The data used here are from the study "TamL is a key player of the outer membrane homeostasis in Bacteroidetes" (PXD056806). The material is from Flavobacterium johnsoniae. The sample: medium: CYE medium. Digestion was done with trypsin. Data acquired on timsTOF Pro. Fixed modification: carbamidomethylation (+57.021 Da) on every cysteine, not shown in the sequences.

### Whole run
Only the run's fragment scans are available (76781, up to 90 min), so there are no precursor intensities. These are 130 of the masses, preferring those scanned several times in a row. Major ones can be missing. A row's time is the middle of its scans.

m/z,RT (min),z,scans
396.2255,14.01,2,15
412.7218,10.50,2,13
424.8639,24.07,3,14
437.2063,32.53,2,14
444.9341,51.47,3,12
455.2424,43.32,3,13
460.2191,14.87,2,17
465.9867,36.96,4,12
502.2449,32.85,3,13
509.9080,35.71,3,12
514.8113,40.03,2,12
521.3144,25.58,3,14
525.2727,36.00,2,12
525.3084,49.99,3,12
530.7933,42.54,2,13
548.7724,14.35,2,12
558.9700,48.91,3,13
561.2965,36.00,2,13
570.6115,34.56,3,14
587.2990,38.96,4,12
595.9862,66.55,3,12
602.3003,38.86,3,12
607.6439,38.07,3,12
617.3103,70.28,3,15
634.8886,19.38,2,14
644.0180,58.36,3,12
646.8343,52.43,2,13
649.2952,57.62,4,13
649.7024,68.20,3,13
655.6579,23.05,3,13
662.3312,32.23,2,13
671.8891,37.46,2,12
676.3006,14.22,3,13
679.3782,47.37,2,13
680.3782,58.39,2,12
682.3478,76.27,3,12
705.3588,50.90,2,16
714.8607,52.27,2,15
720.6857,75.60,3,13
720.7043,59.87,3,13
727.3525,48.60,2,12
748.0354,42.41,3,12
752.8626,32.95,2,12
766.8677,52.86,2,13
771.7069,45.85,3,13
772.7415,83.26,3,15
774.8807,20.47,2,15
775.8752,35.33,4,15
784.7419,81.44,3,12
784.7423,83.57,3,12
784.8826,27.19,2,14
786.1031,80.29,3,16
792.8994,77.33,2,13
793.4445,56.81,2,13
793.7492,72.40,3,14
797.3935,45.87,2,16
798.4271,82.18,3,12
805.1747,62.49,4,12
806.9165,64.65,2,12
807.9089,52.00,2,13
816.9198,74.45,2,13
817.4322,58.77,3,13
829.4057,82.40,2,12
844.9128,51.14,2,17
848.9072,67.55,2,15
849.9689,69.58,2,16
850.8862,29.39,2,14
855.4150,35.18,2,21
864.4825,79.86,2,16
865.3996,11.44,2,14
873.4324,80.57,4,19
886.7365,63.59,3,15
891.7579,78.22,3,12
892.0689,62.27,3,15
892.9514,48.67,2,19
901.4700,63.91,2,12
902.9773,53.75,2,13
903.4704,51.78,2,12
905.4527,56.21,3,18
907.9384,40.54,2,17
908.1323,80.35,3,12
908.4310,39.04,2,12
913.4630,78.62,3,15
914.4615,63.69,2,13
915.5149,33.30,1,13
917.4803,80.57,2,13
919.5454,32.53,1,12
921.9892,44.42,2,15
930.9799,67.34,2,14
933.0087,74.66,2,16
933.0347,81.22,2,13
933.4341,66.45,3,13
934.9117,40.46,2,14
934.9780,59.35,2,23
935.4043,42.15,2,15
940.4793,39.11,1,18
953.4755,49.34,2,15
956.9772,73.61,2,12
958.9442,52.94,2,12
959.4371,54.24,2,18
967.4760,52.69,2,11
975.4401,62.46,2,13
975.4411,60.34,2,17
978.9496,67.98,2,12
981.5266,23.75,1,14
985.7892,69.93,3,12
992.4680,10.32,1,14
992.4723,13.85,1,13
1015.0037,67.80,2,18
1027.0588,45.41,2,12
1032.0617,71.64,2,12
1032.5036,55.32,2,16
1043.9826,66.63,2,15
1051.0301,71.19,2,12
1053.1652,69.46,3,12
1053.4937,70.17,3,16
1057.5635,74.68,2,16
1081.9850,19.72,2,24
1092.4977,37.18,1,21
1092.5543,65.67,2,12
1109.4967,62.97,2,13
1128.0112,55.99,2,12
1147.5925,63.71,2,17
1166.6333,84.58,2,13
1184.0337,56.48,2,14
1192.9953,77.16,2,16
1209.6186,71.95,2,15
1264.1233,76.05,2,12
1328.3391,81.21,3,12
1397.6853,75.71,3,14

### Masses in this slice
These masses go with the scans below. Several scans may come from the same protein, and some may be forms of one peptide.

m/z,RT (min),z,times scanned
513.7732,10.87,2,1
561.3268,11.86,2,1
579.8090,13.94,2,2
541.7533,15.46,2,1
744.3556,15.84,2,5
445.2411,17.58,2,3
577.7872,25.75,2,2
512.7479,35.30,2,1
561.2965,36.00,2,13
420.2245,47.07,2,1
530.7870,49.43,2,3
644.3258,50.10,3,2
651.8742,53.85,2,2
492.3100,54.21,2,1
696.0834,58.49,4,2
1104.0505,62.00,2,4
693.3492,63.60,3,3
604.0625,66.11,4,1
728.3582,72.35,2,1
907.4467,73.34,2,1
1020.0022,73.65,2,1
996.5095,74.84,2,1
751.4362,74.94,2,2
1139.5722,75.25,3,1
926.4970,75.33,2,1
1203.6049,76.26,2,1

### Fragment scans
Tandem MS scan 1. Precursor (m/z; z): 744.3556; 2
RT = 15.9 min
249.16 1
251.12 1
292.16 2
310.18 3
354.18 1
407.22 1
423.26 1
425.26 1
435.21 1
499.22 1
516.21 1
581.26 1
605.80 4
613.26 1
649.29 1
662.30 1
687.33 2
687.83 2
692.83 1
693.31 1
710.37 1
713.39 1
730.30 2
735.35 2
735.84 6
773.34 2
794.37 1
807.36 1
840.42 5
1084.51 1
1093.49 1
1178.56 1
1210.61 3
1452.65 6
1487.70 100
Interpretation: NYKNEETGEIYK
How sure: high, 99%
From: TonB-linked outer membrane protein, SusC/RagA family (SAMN05444388_10231, A0A1M5IDF3)
Identified fragments: 310.18: y2, 423.26: y3, 710.37: y6, 1210.61: y10, 605.80: y10^2, 687.33: y11^2, 649.29: b5, 1178.56: b10, 292.16: y2-18, 581.26: b10-17^2, 662.30: b11-18^2, 735.35: prec-18^2, 735.84: prec-17^2, 1487.70: prec, 687.83: y11^2 13C

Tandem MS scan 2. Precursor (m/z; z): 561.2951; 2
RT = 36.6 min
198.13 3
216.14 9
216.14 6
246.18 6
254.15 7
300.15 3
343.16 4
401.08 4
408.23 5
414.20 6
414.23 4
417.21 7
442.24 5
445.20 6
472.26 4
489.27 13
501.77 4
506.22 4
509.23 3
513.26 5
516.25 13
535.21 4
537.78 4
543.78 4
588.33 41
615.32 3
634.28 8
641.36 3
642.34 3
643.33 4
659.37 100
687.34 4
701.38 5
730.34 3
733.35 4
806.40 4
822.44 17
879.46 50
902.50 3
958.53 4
Interpretation: ELGYAVQDVK
How sure: high, 99%
From: TonB-linked outer membrane protein, SusC/RagA family (SAMN05444388_10231, A0A1M5IDF3)
Identified fragments: 246.18: y2, 489.27: y4, 588.33: y5, 659.37: y6, 822.44: y7, 879.46: y8, 300.15: b3, 641.36: y6-18, 642.34: y6-17, 445.20: b4-18, 516.25: b5-18, 615.32: b6-18, 343.16: internal-VQD, 414.20: internal-AVQD

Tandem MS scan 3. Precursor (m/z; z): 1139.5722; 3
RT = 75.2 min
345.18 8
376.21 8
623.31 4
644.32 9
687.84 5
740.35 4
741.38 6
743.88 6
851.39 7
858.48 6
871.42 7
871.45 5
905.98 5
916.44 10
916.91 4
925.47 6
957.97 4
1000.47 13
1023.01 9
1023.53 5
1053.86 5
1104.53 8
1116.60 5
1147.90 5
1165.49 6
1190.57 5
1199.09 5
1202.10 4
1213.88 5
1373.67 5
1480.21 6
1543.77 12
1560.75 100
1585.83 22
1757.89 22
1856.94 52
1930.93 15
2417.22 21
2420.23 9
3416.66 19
Interpretation: GISSIGENNQPLYIVDGVPIDNTGLSNDSAAASK
How sure: fairly high, 90%
From: TonB-linked outer membrane protein, SusC/RagA family (SAMN05444388_10231, A0A1M5IDF3)
Identified fragments: 1560.75: y16, 916.44: y19^2, 1930.93: y20, 2417.22: y24, 1480.21: y29^2, 1053.86: y31^3, 345.18: b4, 644.32: b7, 1000.47: b10, 1373.67: b13, 1585.83: b15, 1856.94: b18, 1104.53: y12-17, 740.35: b8-18

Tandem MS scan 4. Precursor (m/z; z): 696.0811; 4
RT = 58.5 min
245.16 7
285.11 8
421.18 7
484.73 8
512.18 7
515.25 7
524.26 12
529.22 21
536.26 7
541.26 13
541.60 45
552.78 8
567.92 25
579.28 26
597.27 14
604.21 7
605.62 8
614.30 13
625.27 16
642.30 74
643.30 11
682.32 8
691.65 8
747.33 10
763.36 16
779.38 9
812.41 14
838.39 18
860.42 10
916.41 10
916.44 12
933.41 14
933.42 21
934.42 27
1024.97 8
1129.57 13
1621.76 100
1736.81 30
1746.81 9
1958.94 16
Interpretation: WNNNIYQLNPYMTTEANHNTSKK
How sure: fairly high, 90%
From: TonB-linked outer membrane protein, SusC/RagA family (SAMN05444388_10231, A0A1M5IDF3)
Identified fragments: 1129.57: y10, 1621.76: y14, 541.26: y14^3, 579.28: y15^3, 529.22: b4, 642.30: b5, 933.42: b7, 916.44: y16-17^2, 1958.94: y17-18, 625.27: b5-17, 916.41: b7-17

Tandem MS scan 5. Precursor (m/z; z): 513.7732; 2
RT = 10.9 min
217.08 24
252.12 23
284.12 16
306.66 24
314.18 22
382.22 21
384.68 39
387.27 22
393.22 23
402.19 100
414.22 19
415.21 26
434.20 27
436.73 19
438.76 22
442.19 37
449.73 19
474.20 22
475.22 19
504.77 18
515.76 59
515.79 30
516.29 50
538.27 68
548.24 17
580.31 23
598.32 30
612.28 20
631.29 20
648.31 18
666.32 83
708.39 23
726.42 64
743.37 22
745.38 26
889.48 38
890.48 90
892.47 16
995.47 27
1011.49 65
Interpretation: HYISEIHK
How sure: high, 98%
From: Hydrogenase expression/formation protein HypD (Fjoh_3912, A5FCZ4)
Identified fragments: 726.42: y6, 889.48: y7, 414.22: b3, 743.37: b6, 708.39: y6-18, 436.73: y7-17^2, 612.28: b5-18, 504.77: prec-18^2

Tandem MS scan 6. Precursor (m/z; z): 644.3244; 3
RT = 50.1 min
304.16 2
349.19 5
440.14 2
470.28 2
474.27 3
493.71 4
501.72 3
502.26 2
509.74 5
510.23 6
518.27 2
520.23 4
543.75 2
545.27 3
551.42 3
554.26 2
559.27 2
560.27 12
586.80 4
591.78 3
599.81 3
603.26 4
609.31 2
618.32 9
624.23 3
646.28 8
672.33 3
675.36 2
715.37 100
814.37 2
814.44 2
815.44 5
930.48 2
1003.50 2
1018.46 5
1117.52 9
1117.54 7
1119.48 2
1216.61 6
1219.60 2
Interpretation: GFNNLKNDDVVPGSGLER
How sure: fairly high, 90%
From: TonB-linked outer membrane protein, SusC/RagA family (SAMN05444388_10231, A0A1M5IDF3)
Identified fragments: 304.16: y2, 474.27: y4, 618.32: y6, 715.37: y7, 814.44: y8, 1018.46: b9, 509.74: b9^2, 1117.52: b10, 559.27: b10^2, 1216.61: b11, 349.19: y7-18^2, 599.81: b11-18^2, 470.28: internal-NNLK

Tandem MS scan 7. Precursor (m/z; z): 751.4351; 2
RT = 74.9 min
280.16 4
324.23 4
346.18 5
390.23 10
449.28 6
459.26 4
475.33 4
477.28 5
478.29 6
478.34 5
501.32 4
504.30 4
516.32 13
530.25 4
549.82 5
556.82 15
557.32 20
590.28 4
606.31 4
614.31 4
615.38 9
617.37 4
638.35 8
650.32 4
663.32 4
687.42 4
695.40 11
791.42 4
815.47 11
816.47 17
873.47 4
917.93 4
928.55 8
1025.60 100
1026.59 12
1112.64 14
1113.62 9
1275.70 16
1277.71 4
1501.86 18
Interpretation: ILYSPLEAVNIAAK
How sure: high, 99%
From: Hydrogenase expression/formation protein HypD (Fjoh_3912, A5FCZ4)
Identified fragments: 516.32: y5, 615.38: y6, 815.47: y8, 928.55: y9, 1025.60: y10, 1112.64: y11, 556.82: y11^2, 1275.70: y12, 638.35: y12^2, 390.23: b3, 477.28: b4, 816.47: b7, 504.30: y10-18^2, 459.26: b4-18, 449.28: a4, 1501.86: prec, 557.32: y11^2 13C

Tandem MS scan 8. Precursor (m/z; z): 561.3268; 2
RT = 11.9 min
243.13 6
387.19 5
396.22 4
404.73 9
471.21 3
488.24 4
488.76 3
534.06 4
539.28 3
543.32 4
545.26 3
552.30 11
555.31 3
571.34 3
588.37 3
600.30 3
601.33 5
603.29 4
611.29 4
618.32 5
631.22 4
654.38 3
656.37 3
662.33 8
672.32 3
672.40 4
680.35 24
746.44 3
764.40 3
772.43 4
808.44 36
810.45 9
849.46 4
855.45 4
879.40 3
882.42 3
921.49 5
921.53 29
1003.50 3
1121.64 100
Interpretation: SIIKETTTTK
How sure: high, 99%
From: Chain length determinant protein (Fjoh_1029, A5FL56)
Identified fragments: 680.35: y6, 808.44: y7, 404.73: y7^2, 921.53: y8, 571.34: b5, 672.40: b6, 662.33: y6-18, 654.38: b6-18, 1121.64: prec

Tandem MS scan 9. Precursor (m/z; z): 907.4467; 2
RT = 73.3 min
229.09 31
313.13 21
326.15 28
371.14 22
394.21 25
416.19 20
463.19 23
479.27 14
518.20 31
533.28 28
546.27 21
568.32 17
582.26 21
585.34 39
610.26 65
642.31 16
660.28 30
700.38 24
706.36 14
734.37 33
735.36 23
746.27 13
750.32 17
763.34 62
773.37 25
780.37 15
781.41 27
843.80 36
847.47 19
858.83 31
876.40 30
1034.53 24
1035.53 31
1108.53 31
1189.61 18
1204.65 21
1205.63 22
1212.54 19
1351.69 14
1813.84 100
Interpretation: SFNNFGITSFNPNNIK
How sure: fairly high, 90%
From: Hypothetical lipoprotein (Fjoh_1342, A5FK97)
Identified fragments: 585.34: y5, 1034.53: y9, 1204.65: y11, 1351.69: y12, 463.19: b4, 610.26: b5, 780.37: b7, 781.41: y14-18^2, 763.34: b7-17, 1212.54: b11-17, 326.15: internal-NPN

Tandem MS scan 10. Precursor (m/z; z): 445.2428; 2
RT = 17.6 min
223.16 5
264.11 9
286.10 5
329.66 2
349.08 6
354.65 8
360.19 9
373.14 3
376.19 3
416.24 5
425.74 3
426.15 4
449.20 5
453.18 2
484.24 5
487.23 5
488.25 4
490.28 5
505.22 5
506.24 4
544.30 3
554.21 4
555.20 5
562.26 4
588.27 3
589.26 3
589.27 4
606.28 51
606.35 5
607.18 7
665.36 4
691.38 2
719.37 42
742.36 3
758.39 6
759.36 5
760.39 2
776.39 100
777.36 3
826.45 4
Interpretation: IGLTENSR
How sure: high, 99%
From: Chain length determinant protein (Fjoh_1029, A5FL56)
Identified fragments: 376.19: y3, 606.28: y5, 719.37: y6, 360.19: y6^2, 776.39: y7, 487.23: y4-18, 588.27: y5-18, 589.26: y5-17, 759.36: y7-17

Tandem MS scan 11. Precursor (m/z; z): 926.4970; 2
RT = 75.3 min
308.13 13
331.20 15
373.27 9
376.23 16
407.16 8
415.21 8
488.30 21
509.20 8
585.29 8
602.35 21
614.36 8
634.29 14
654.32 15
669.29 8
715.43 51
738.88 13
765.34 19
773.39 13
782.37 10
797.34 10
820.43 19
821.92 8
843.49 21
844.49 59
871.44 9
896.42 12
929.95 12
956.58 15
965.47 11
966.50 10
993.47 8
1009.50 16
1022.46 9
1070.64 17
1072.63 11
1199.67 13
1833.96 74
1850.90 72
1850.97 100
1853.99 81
Interpretation: LVYYNENIQLNDILK
How sure: high, 99%
From: Chain length determinant protein (Fjoh_1029, A5FL56)
Identified fragments: 488.30: y4, 602.35: y5, 715.43: y6, 843.49: y7, 956.58: y8, 1070.64: y9, 1199.67: y10, 738.88: y12^2, 820.43: y13^2, 376.23: b3, 782.37: b6, 896.42: b7, 1009.50: b8, 765.34: b6-17, 407.16: internal-YNE

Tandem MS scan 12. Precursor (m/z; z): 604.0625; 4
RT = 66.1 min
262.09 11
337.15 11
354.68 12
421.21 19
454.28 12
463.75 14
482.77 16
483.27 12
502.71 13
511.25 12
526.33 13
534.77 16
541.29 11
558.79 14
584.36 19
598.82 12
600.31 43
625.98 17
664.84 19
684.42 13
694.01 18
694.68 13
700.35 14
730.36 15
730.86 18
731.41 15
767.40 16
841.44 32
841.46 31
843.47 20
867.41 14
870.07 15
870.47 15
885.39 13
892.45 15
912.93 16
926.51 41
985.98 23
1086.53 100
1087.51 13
Interpretation: ITTKPWNIMEICGGQTHSLVK
How sure: fairly high, 90%
From: Hydrogenase expression/formation protein HypD (Fjoh_3912, A5FCZ4)
Identified fragments: 684.42: y6, 926.51: y9, 463.75: y9^2, 1086.53: y10, 600.31: y11^2, 664.84: y12^2, 730.36: y13^2, 767.40: y20^3, 841.46: b7, 534.77: y10-18^2, 598.82: b10-18^2

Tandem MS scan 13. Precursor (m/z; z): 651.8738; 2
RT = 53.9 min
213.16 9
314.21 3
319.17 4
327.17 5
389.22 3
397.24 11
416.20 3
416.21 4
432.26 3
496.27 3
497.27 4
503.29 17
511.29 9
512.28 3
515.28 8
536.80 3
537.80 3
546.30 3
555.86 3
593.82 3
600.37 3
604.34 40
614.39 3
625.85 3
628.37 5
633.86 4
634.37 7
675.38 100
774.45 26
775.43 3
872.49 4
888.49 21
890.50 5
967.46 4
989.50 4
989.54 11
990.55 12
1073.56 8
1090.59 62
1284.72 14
Interpretation: VITTNVATALSGR
How sure: high, 99%
From: TonB-linked outer membrane protein, SusC/RagA family (SAMN05444388_10231, A0A1M5IDF3)
Identified fragments: 319.17: y3, 432.26: y4, 503.29: y5, 604.34: y6, 675.38: y7, 774.45: y8, 888.49: y9, 989.54: y10, 1090.59: y11, 213.16: b2, 314.21: b3, 628.37: b6, 1073.56: y11-17, 593.82: y12-17^2, 397.24: b4-18, 511.29: b5-18, 512.28: b5-17, 600.37: a6, 416.21: internal-TTNV, 990.55: y10 13C

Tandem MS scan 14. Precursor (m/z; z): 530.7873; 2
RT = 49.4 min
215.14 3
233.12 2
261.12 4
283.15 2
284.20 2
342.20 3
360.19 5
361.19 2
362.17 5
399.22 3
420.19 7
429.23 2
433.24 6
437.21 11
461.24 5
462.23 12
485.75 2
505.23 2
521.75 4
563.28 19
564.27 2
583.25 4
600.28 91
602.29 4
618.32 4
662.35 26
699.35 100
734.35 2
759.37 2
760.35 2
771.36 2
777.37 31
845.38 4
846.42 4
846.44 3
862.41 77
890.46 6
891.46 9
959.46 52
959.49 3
Interpretation: GLLDVTTEGR
How sure: high, 99%
From: TonB-linked outer membrane protein, SusC/RagA family (SAMN05444388_10231, A0A1M5IDF3)
Identified fragments: 361.19: y3, 462.23: y4, 563.28: y5, 662.35: y6, 777.37: y7, 890.46: y8, 284.20: b3, 399.22: b4, 759.37: y7-18, 760.35: y7-17, 437.21: y8-17^2, 342.20: internal-LLD, 429.23: internal-LDVT
Likely interfering peptide: TPYVYFDR, charge 2, m/z 530.76; its peaks: 362.17: b3, 461.24: b4, 600.28: y4, 699.35: y5, 862.41: y6, 959.46: y7

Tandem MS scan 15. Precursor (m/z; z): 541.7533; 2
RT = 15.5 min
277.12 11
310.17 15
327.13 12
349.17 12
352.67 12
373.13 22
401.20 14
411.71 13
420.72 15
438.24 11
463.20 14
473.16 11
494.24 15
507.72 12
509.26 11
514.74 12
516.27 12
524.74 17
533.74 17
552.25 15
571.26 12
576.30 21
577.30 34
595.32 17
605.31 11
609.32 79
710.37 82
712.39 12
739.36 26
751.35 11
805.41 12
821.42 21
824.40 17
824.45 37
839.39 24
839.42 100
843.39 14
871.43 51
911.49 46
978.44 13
Interpretation: NEETGEIYK
How sure: high, 99%
From: TonB-linked outer membrane protein, SusC/RagA family (SAMN05444388_10231, A0A1M5IDF3)
Identified fragments: 310.17: y2, 609.32: y5, 710.37: y6, 839.42: y7, 373.13: b3, 411.71: y7-17^2, 401.20: internal-TGEI

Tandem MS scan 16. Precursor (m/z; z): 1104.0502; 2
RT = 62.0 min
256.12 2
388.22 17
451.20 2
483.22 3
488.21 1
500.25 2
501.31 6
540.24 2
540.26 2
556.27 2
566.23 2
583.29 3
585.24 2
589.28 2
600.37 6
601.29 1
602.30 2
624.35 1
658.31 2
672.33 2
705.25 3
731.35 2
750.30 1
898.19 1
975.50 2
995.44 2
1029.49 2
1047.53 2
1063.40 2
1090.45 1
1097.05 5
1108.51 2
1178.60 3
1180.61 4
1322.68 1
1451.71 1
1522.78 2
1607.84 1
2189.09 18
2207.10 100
Interpretation: NGSLQTSGGNITFNSEVLPSGK
How sure: fairly high, 90%
From: Hypothetical lipoprotein (Fjoh_1342, A5FK97)
Identified fragments: 388.22: y4, 501.31: y5, 600.37: y6, 1178.60: y11, 500.25: b5, 601.29: b6, 1029.49: b11, 483.22: b5-17, 583.29: b6-18

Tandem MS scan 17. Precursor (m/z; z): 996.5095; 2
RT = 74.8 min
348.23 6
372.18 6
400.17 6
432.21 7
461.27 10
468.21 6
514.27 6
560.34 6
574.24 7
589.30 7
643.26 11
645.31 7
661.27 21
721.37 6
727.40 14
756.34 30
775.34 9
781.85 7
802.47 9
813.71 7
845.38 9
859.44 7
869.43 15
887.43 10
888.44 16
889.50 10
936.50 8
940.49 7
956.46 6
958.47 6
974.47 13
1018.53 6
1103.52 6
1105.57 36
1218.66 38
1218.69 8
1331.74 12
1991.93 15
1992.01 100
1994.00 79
Interpretation: IEESDSILSESIDLNSLK
How sure: high, 99%
From: RNA polymerase sigma-70 factor, ECF subfamily (SAMN05444388_115103, A0A1M5V2B7)
Identified fragments: 461.27: y4, 802.47: y7, 889.50: y8, 1018.53: y9, 1105.57: y10, 1218.66: y11, 1331.74: y12, 372.18: b3, 574.24: b5, 661.27: b6, 887.43: b8, 974.47: b9, 1103.52: b10, 643.26: b6-18, 756.34: b7-18, 869.43: b8-18, 956.46: b9-18, 859.44: a8, 1992.01: prec

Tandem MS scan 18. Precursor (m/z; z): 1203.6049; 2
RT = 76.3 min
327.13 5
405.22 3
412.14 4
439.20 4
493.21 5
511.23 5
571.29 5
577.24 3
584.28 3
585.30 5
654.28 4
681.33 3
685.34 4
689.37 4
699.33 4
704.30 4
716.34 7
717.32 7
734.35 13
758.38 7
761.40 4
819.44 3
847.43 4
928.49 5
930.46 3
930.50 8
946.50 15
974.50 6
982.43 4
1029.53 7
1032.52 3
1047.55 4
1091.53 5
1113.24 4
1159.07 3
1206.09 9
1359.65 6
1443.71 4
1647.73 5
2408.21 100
Interpretation: TYNNQIIVTPNFGSVDYLYGK
How sure: fairly high, 90%
From: Chain length determinant protein (Fjoh_1029, A5FL56)
Identified fragments: 758.38: y6, 493.21: b4, 734.35: b6, 946.50: b8, 1047.55: b9, 716.34: b6-18, 928.49: b8-18

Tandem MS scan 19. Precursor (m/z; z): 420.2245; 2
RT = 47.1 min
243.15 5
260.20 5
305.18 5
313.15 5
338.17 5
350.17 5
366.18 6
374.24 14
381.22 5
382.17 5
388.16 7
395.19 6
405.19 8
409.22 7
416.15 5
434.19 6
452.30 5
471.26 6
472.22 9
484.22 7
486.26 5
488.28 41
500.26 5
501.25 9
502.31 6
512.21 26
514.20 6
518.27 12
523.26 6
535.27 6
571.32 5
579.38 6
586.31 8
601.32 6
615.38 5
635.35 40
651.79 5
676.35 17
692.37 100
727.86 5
Interpretation: FGFNNLK
How sure: high, 99%
From: TonB-linked outer membrane protein, SusC/RagA family (SAMN05444388_10231, A0A1M5IDF3)
Identified fragments: 260.20: y2, 374.24: y3, 488.28: y4, 635.35: y5, 692.37: y6, 471.26: y4-17, 338.17: y6-17^2

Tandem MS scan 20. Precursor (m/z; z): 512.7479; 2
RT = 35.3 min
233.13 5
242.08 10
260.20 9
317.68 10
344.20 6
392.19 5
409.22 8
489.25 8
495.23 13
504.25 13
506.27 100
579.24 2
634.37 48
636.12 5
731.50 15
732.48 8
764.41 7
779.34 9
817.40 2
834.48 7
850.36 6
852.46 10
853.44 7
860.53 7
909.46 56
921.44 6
Interpretation: DGSMKPYAR
How sure: high, 99%
From: TonB-linked outer membrane protein, SusC/RagA family (SAMN05444388_10231, A0A1M5IDF3)
Identified fragments: 409.22: y3, 506.27: y4, 634.37: y5, 317.68: y5^2, 909.46: y8, 779.34: b7, 392.19: y3-17, 489.25: y4-17, 242.08: b3-18

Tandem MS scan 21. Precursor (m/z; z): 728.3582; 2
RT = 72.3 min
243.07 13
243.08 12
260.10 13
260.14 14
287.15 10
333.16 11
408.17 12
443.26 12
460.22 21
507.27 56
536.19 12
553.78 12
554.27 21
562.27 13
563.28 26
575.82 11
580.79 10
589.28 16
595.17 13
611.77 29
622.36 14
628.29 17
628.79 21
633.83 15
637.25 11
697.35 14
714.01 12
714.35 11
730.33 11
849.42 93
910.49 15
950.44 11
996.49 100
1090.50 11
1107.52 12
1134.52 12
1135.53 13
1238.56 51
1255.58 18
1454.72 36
Interpretation: SIMQFNDINAFR
How sure: fairly high, 90%
From: Sulfatase (Fjoh_5023, A5F9U6)
Identified fragments: 507.27: y4, 849.42: y7, 996.49: y8, 1255.58: y10, 628.29: y10^2, 460.22: b4, 1134.52: b10, 1107.52: y9-17, 553.78: y9-18^2, 554.27: y9-17^2, 1238.56: y10-17, 589.28: b5-18, 628.79: y10^2 13C, 1135.53: b10 13C

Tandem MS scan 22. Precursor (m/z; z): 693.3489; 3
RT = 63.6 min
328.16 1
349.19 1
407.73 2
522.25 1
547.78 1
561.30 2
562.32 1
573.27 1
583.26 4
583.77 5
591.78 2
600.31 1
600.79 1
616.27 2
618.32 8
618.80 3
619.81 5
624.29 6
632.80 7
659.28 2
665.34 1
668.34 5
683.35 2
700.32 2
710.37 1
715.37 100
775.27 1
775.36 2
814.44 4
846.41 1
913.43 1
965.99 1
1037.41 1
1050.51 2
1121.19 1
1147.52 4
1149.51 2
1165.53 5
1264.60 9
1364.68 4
Relative to scan 6, the neutral mass is about 147.07 Da heavier. Shared peaks include that scan's y6, y7 and y8. Shifted by that mass, divided by the ion's charge: scan 6's b9 to 1165.53 (b10 here), b10 to 1264.60 (b11 here), b10^2 to 632.80 (b11^2 here).
Interpretation: FGFNNLKNDDVVPGSGLER
How sure: fairly high, 90%
From: TonB-linked outer membrane protein, SusC/RagA family (SAMN05444388_10231, A0A1M5IDF3)
Identified fragments: 561.30: y5, 618.32: y6, 715.37: y7, 814.44: y8, 407.73: y8^2, 965.99: y18^2, 1050.51: b9, 1165.53: b10, 583.26: b10^2, 1264.60: b11, 632.80: b11^2, 600.31: y6-18, 349.19: y7-18^2, 1147.52: b10-18, 624.29: b11-17^2, 583.77: b10^2 13C

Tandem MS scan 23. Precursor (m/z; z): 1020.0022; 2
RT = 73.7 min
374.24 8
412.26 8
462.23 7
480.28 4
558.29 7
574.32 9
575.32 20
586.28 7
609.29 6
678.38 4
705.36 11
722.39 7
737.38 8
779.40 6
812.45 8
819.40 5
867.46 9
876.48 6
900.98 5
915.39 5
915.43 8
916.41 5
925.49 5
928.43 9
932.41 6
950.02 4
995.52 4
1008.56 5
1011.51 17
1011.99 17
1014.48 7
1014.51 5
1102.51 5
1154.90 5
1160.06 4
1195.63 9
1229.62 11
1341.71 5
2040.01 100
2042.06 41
Interpretation: ALLNYFNTSDYYAEVQK
How sure: fairly high, 90%
From: Chain length determinant protein (Fjoh_1029, A5FL56)
Identified fragments: 374.24: y3, 574.32: y5, 737.38: y6, 1102.51: y9, 412.26: b4, 575.32: b5, 722.39: b6, 558.29: b5-17, 705.36: b6-17, 819.40: b7-17

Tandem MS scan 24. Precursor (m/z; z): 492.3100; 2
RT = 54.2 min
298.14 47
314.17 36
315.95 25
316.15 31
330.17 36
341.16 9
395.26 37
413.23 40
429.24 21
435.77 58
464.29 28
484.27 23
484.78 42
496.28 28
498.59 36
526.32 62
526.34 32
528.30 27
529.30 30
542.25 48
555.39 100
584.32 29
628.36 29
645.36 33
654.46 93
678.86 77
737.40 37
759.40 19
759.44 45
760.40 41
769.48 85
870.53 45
Interpretation: LTDVVLVPK
How sure: high, 99%
From: Transglycosylase (SAMN05444388_10821, A0A1M5R6H7)
Identified fragments: 555.39: y5, 654.46: y6, 769.48: y7, 870.53: y8, 435.77: y8^2, 330.17: b3, 429.24: b4, 528.30: b5, 298.14: internal-TDV-18, 314.17: internal-DVV, 316.15: internal-TDV

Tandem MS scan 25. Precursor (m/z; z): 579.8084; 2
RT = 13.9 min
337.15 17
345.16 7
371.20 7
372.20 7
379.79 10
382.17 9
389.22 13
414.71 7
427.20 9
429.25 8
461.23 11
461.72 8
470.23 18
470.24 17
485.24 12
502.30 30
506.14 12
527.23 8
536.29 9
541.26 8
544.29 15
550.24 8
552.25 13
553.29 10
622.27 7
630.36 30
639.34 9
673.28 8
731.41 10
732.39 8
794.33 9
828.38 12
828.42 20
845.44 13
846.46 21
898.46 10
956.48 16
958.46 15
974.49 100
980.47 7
Interpretation: ALENTQIQNK
How sure: high, 99%
From: NADH-quinone oxidoreductase subunit C (nuoC, A0A1M5H5C4)
Identified fragments: 502.30: y4, 630.36: y5, 731.41: y6, 845.44: y7, 974.49: y8, 544.29: y9^2, 898.46: b8, 371.20: y3-18, 372.20: y3-17, 828.42: y7-17, 414.71: y7-17^2, 956.48: y8-18

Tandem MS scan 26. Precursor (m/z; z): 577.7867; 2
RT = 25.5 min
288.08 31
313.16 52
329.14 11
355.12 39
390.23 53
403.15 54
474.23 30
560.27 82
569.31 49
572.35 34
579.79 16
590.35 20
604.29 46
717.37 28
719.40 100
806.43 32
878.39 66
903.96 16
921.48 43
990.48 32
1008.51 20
Interpretation: FSNSESLGSVK
How sure: fairly high, 90%
From: Chain length determinant protein (Fjoh_1029, A5FL56)
Identified fragments: 390.23: y4, 590.35: y6, 719.40: y7, 806.43: y8, 572.35: y6-18, 990.48: y10-17

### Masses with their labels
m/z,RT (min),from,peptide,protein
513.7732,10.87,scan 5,HYISEIHK,Hydrogenase expression/formation protein HypD (A5FCZ4)
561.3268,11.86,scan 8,SIIKETTTTK,Chain length determinant protein (A5FL56)
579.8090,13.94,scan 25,ALENTQIQNK,nuoC
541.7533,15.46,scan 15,NEETGEIYK,"TonB-linked outer membrane protein, SusC/RagA family (A0A1M5IDF3)"
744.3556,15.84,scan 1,NYKNEETGEIYK,"TonB-linked outer membrane protein, SusC/RagA family (A0A1M5IDF3)"
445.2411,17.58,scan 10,IGLTENSR,Chain length determinant protein (A5FL56)
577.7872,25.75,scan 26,FSNSESLGSVK,Chain length determinant protein (A5FL56)
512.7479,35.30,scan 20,DGSMKPYAR,"TonB-linked outer membrane protein, SusC/RagA family (A0A1M5IDF3)"
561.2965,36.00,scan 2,ELGYAVQDVK,"TonB-linked outer membrane protein, SusC/RagA family (A0A1M5IDF3)"
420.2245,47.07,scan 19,FGFNNLK,"TonB-linked outer membrane protein, SusC/RagA family (A0A1M5IDF3)"
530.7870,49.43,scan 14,GLLDVTTEGR,"TonB-linked outer membrane protein, SusC/RagA family (A0A1M5IDF3)"
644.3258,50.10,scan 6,GFNNLKNDDVVPGSGLER,"TonB-linked outer membrane protein, SusC/RagA family (A0A1M5IDF3)"
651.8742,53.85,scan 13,VITTNVATALSGR,"TonB-linked outer membrane protein, SusC/RagA family (A0A1M5IDF3)"
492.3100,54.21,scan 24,LTDVVLVPK,Transglycosylase (A0A1M5R6H7)
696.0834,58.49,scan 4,WNNNIYQLNPYMTTEANHNTSKK,"TonB-linked outer membrane protein, SusC/RagA family (A0A1M5IDF3)"
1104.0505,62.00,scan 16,NGSLQTSGGNITFNSEVLPSGK,Hypothetical lipoprotein (A5FK97)
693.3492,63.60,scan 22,FGFNNLKNDDVVPGSGLER,"TonB-linked outer membrane protein, SusC/RagA family (A0A1M5IDF3)"
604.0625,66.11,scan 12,ITTKPWNIMEICGGQTHSLVK,Hydrogenase expression/formation protein HypD (A5FCZ4)
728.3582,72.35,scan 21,SIMQFNDINAFR,Sulfatase (A5F9U6)
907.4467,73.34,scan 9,SFNNFGITSFNPNNIK,Hypothetical lipoprotein (A5FK97)
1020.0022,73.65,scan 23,ALLNYFNTSDYYAEVQK,Chain length determinant protein (A5FL56)
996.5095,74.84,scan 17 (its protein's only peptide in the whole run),IEESDSILSESIDLNSLK,"RNA polymerase sigma-70 factor, ECF subfamily (A0A1M5V2B7) (rests on one peptide)"
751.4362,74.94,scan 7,ILYSPLEAVNIAAK,Hydrogenase expression/formation protein HypD (A5FCZ4)
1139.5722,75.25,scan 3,GISSIGENNQPLYIVDGVPIDNTGLSNDSAAASK,"TonB-linked outer membrane protein, SusC/RagA family (A0A1M5IDF3)"
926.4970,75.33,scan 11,LVYYNENIQLNDILK,Chain length determinant protein (A5FL56)
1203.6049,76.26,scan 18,TYNNQIIVTPNFGSVDYLYGK,Chain length determinant protein (A5FL56)

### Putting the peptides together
- Scans 1, 2, 3, 4, 6, 13, 14, 15, 19, 20 and 22: 11 peptides of TonB-linked outer membrane protein, SusC/RagA family (SAMN05444388_10231, A0A1M5IDF3). These scans cover residues 111-120, 127-139, 162-195, 316-324, 356-374, 432-466 and 898-907 of its 1058 residues.
- Scans 5, 7 and 12: 3 peptides of Hydrogenase expression/formation protein HypD (Fjoh_3912, A5FCZ4). These scans cover residues 15-43 and 113-126 of its 358 residues.
- Scans 8, 10, 11, 18, 23 and 26: 6 peptides of Chain length determinant protein (Fjoh_1029, A5FL56). These scans cover residues 68-88, 107-114, 150-159, 182-198, 225-235 and 239-253 of its 325 residues.
- Scans 9 and 16: 2 peptides of Hypothetical lipoprotein (Fjoh_1342, A5FK97). These scans cover residues 609-630 and 651-666 of its 820 residues.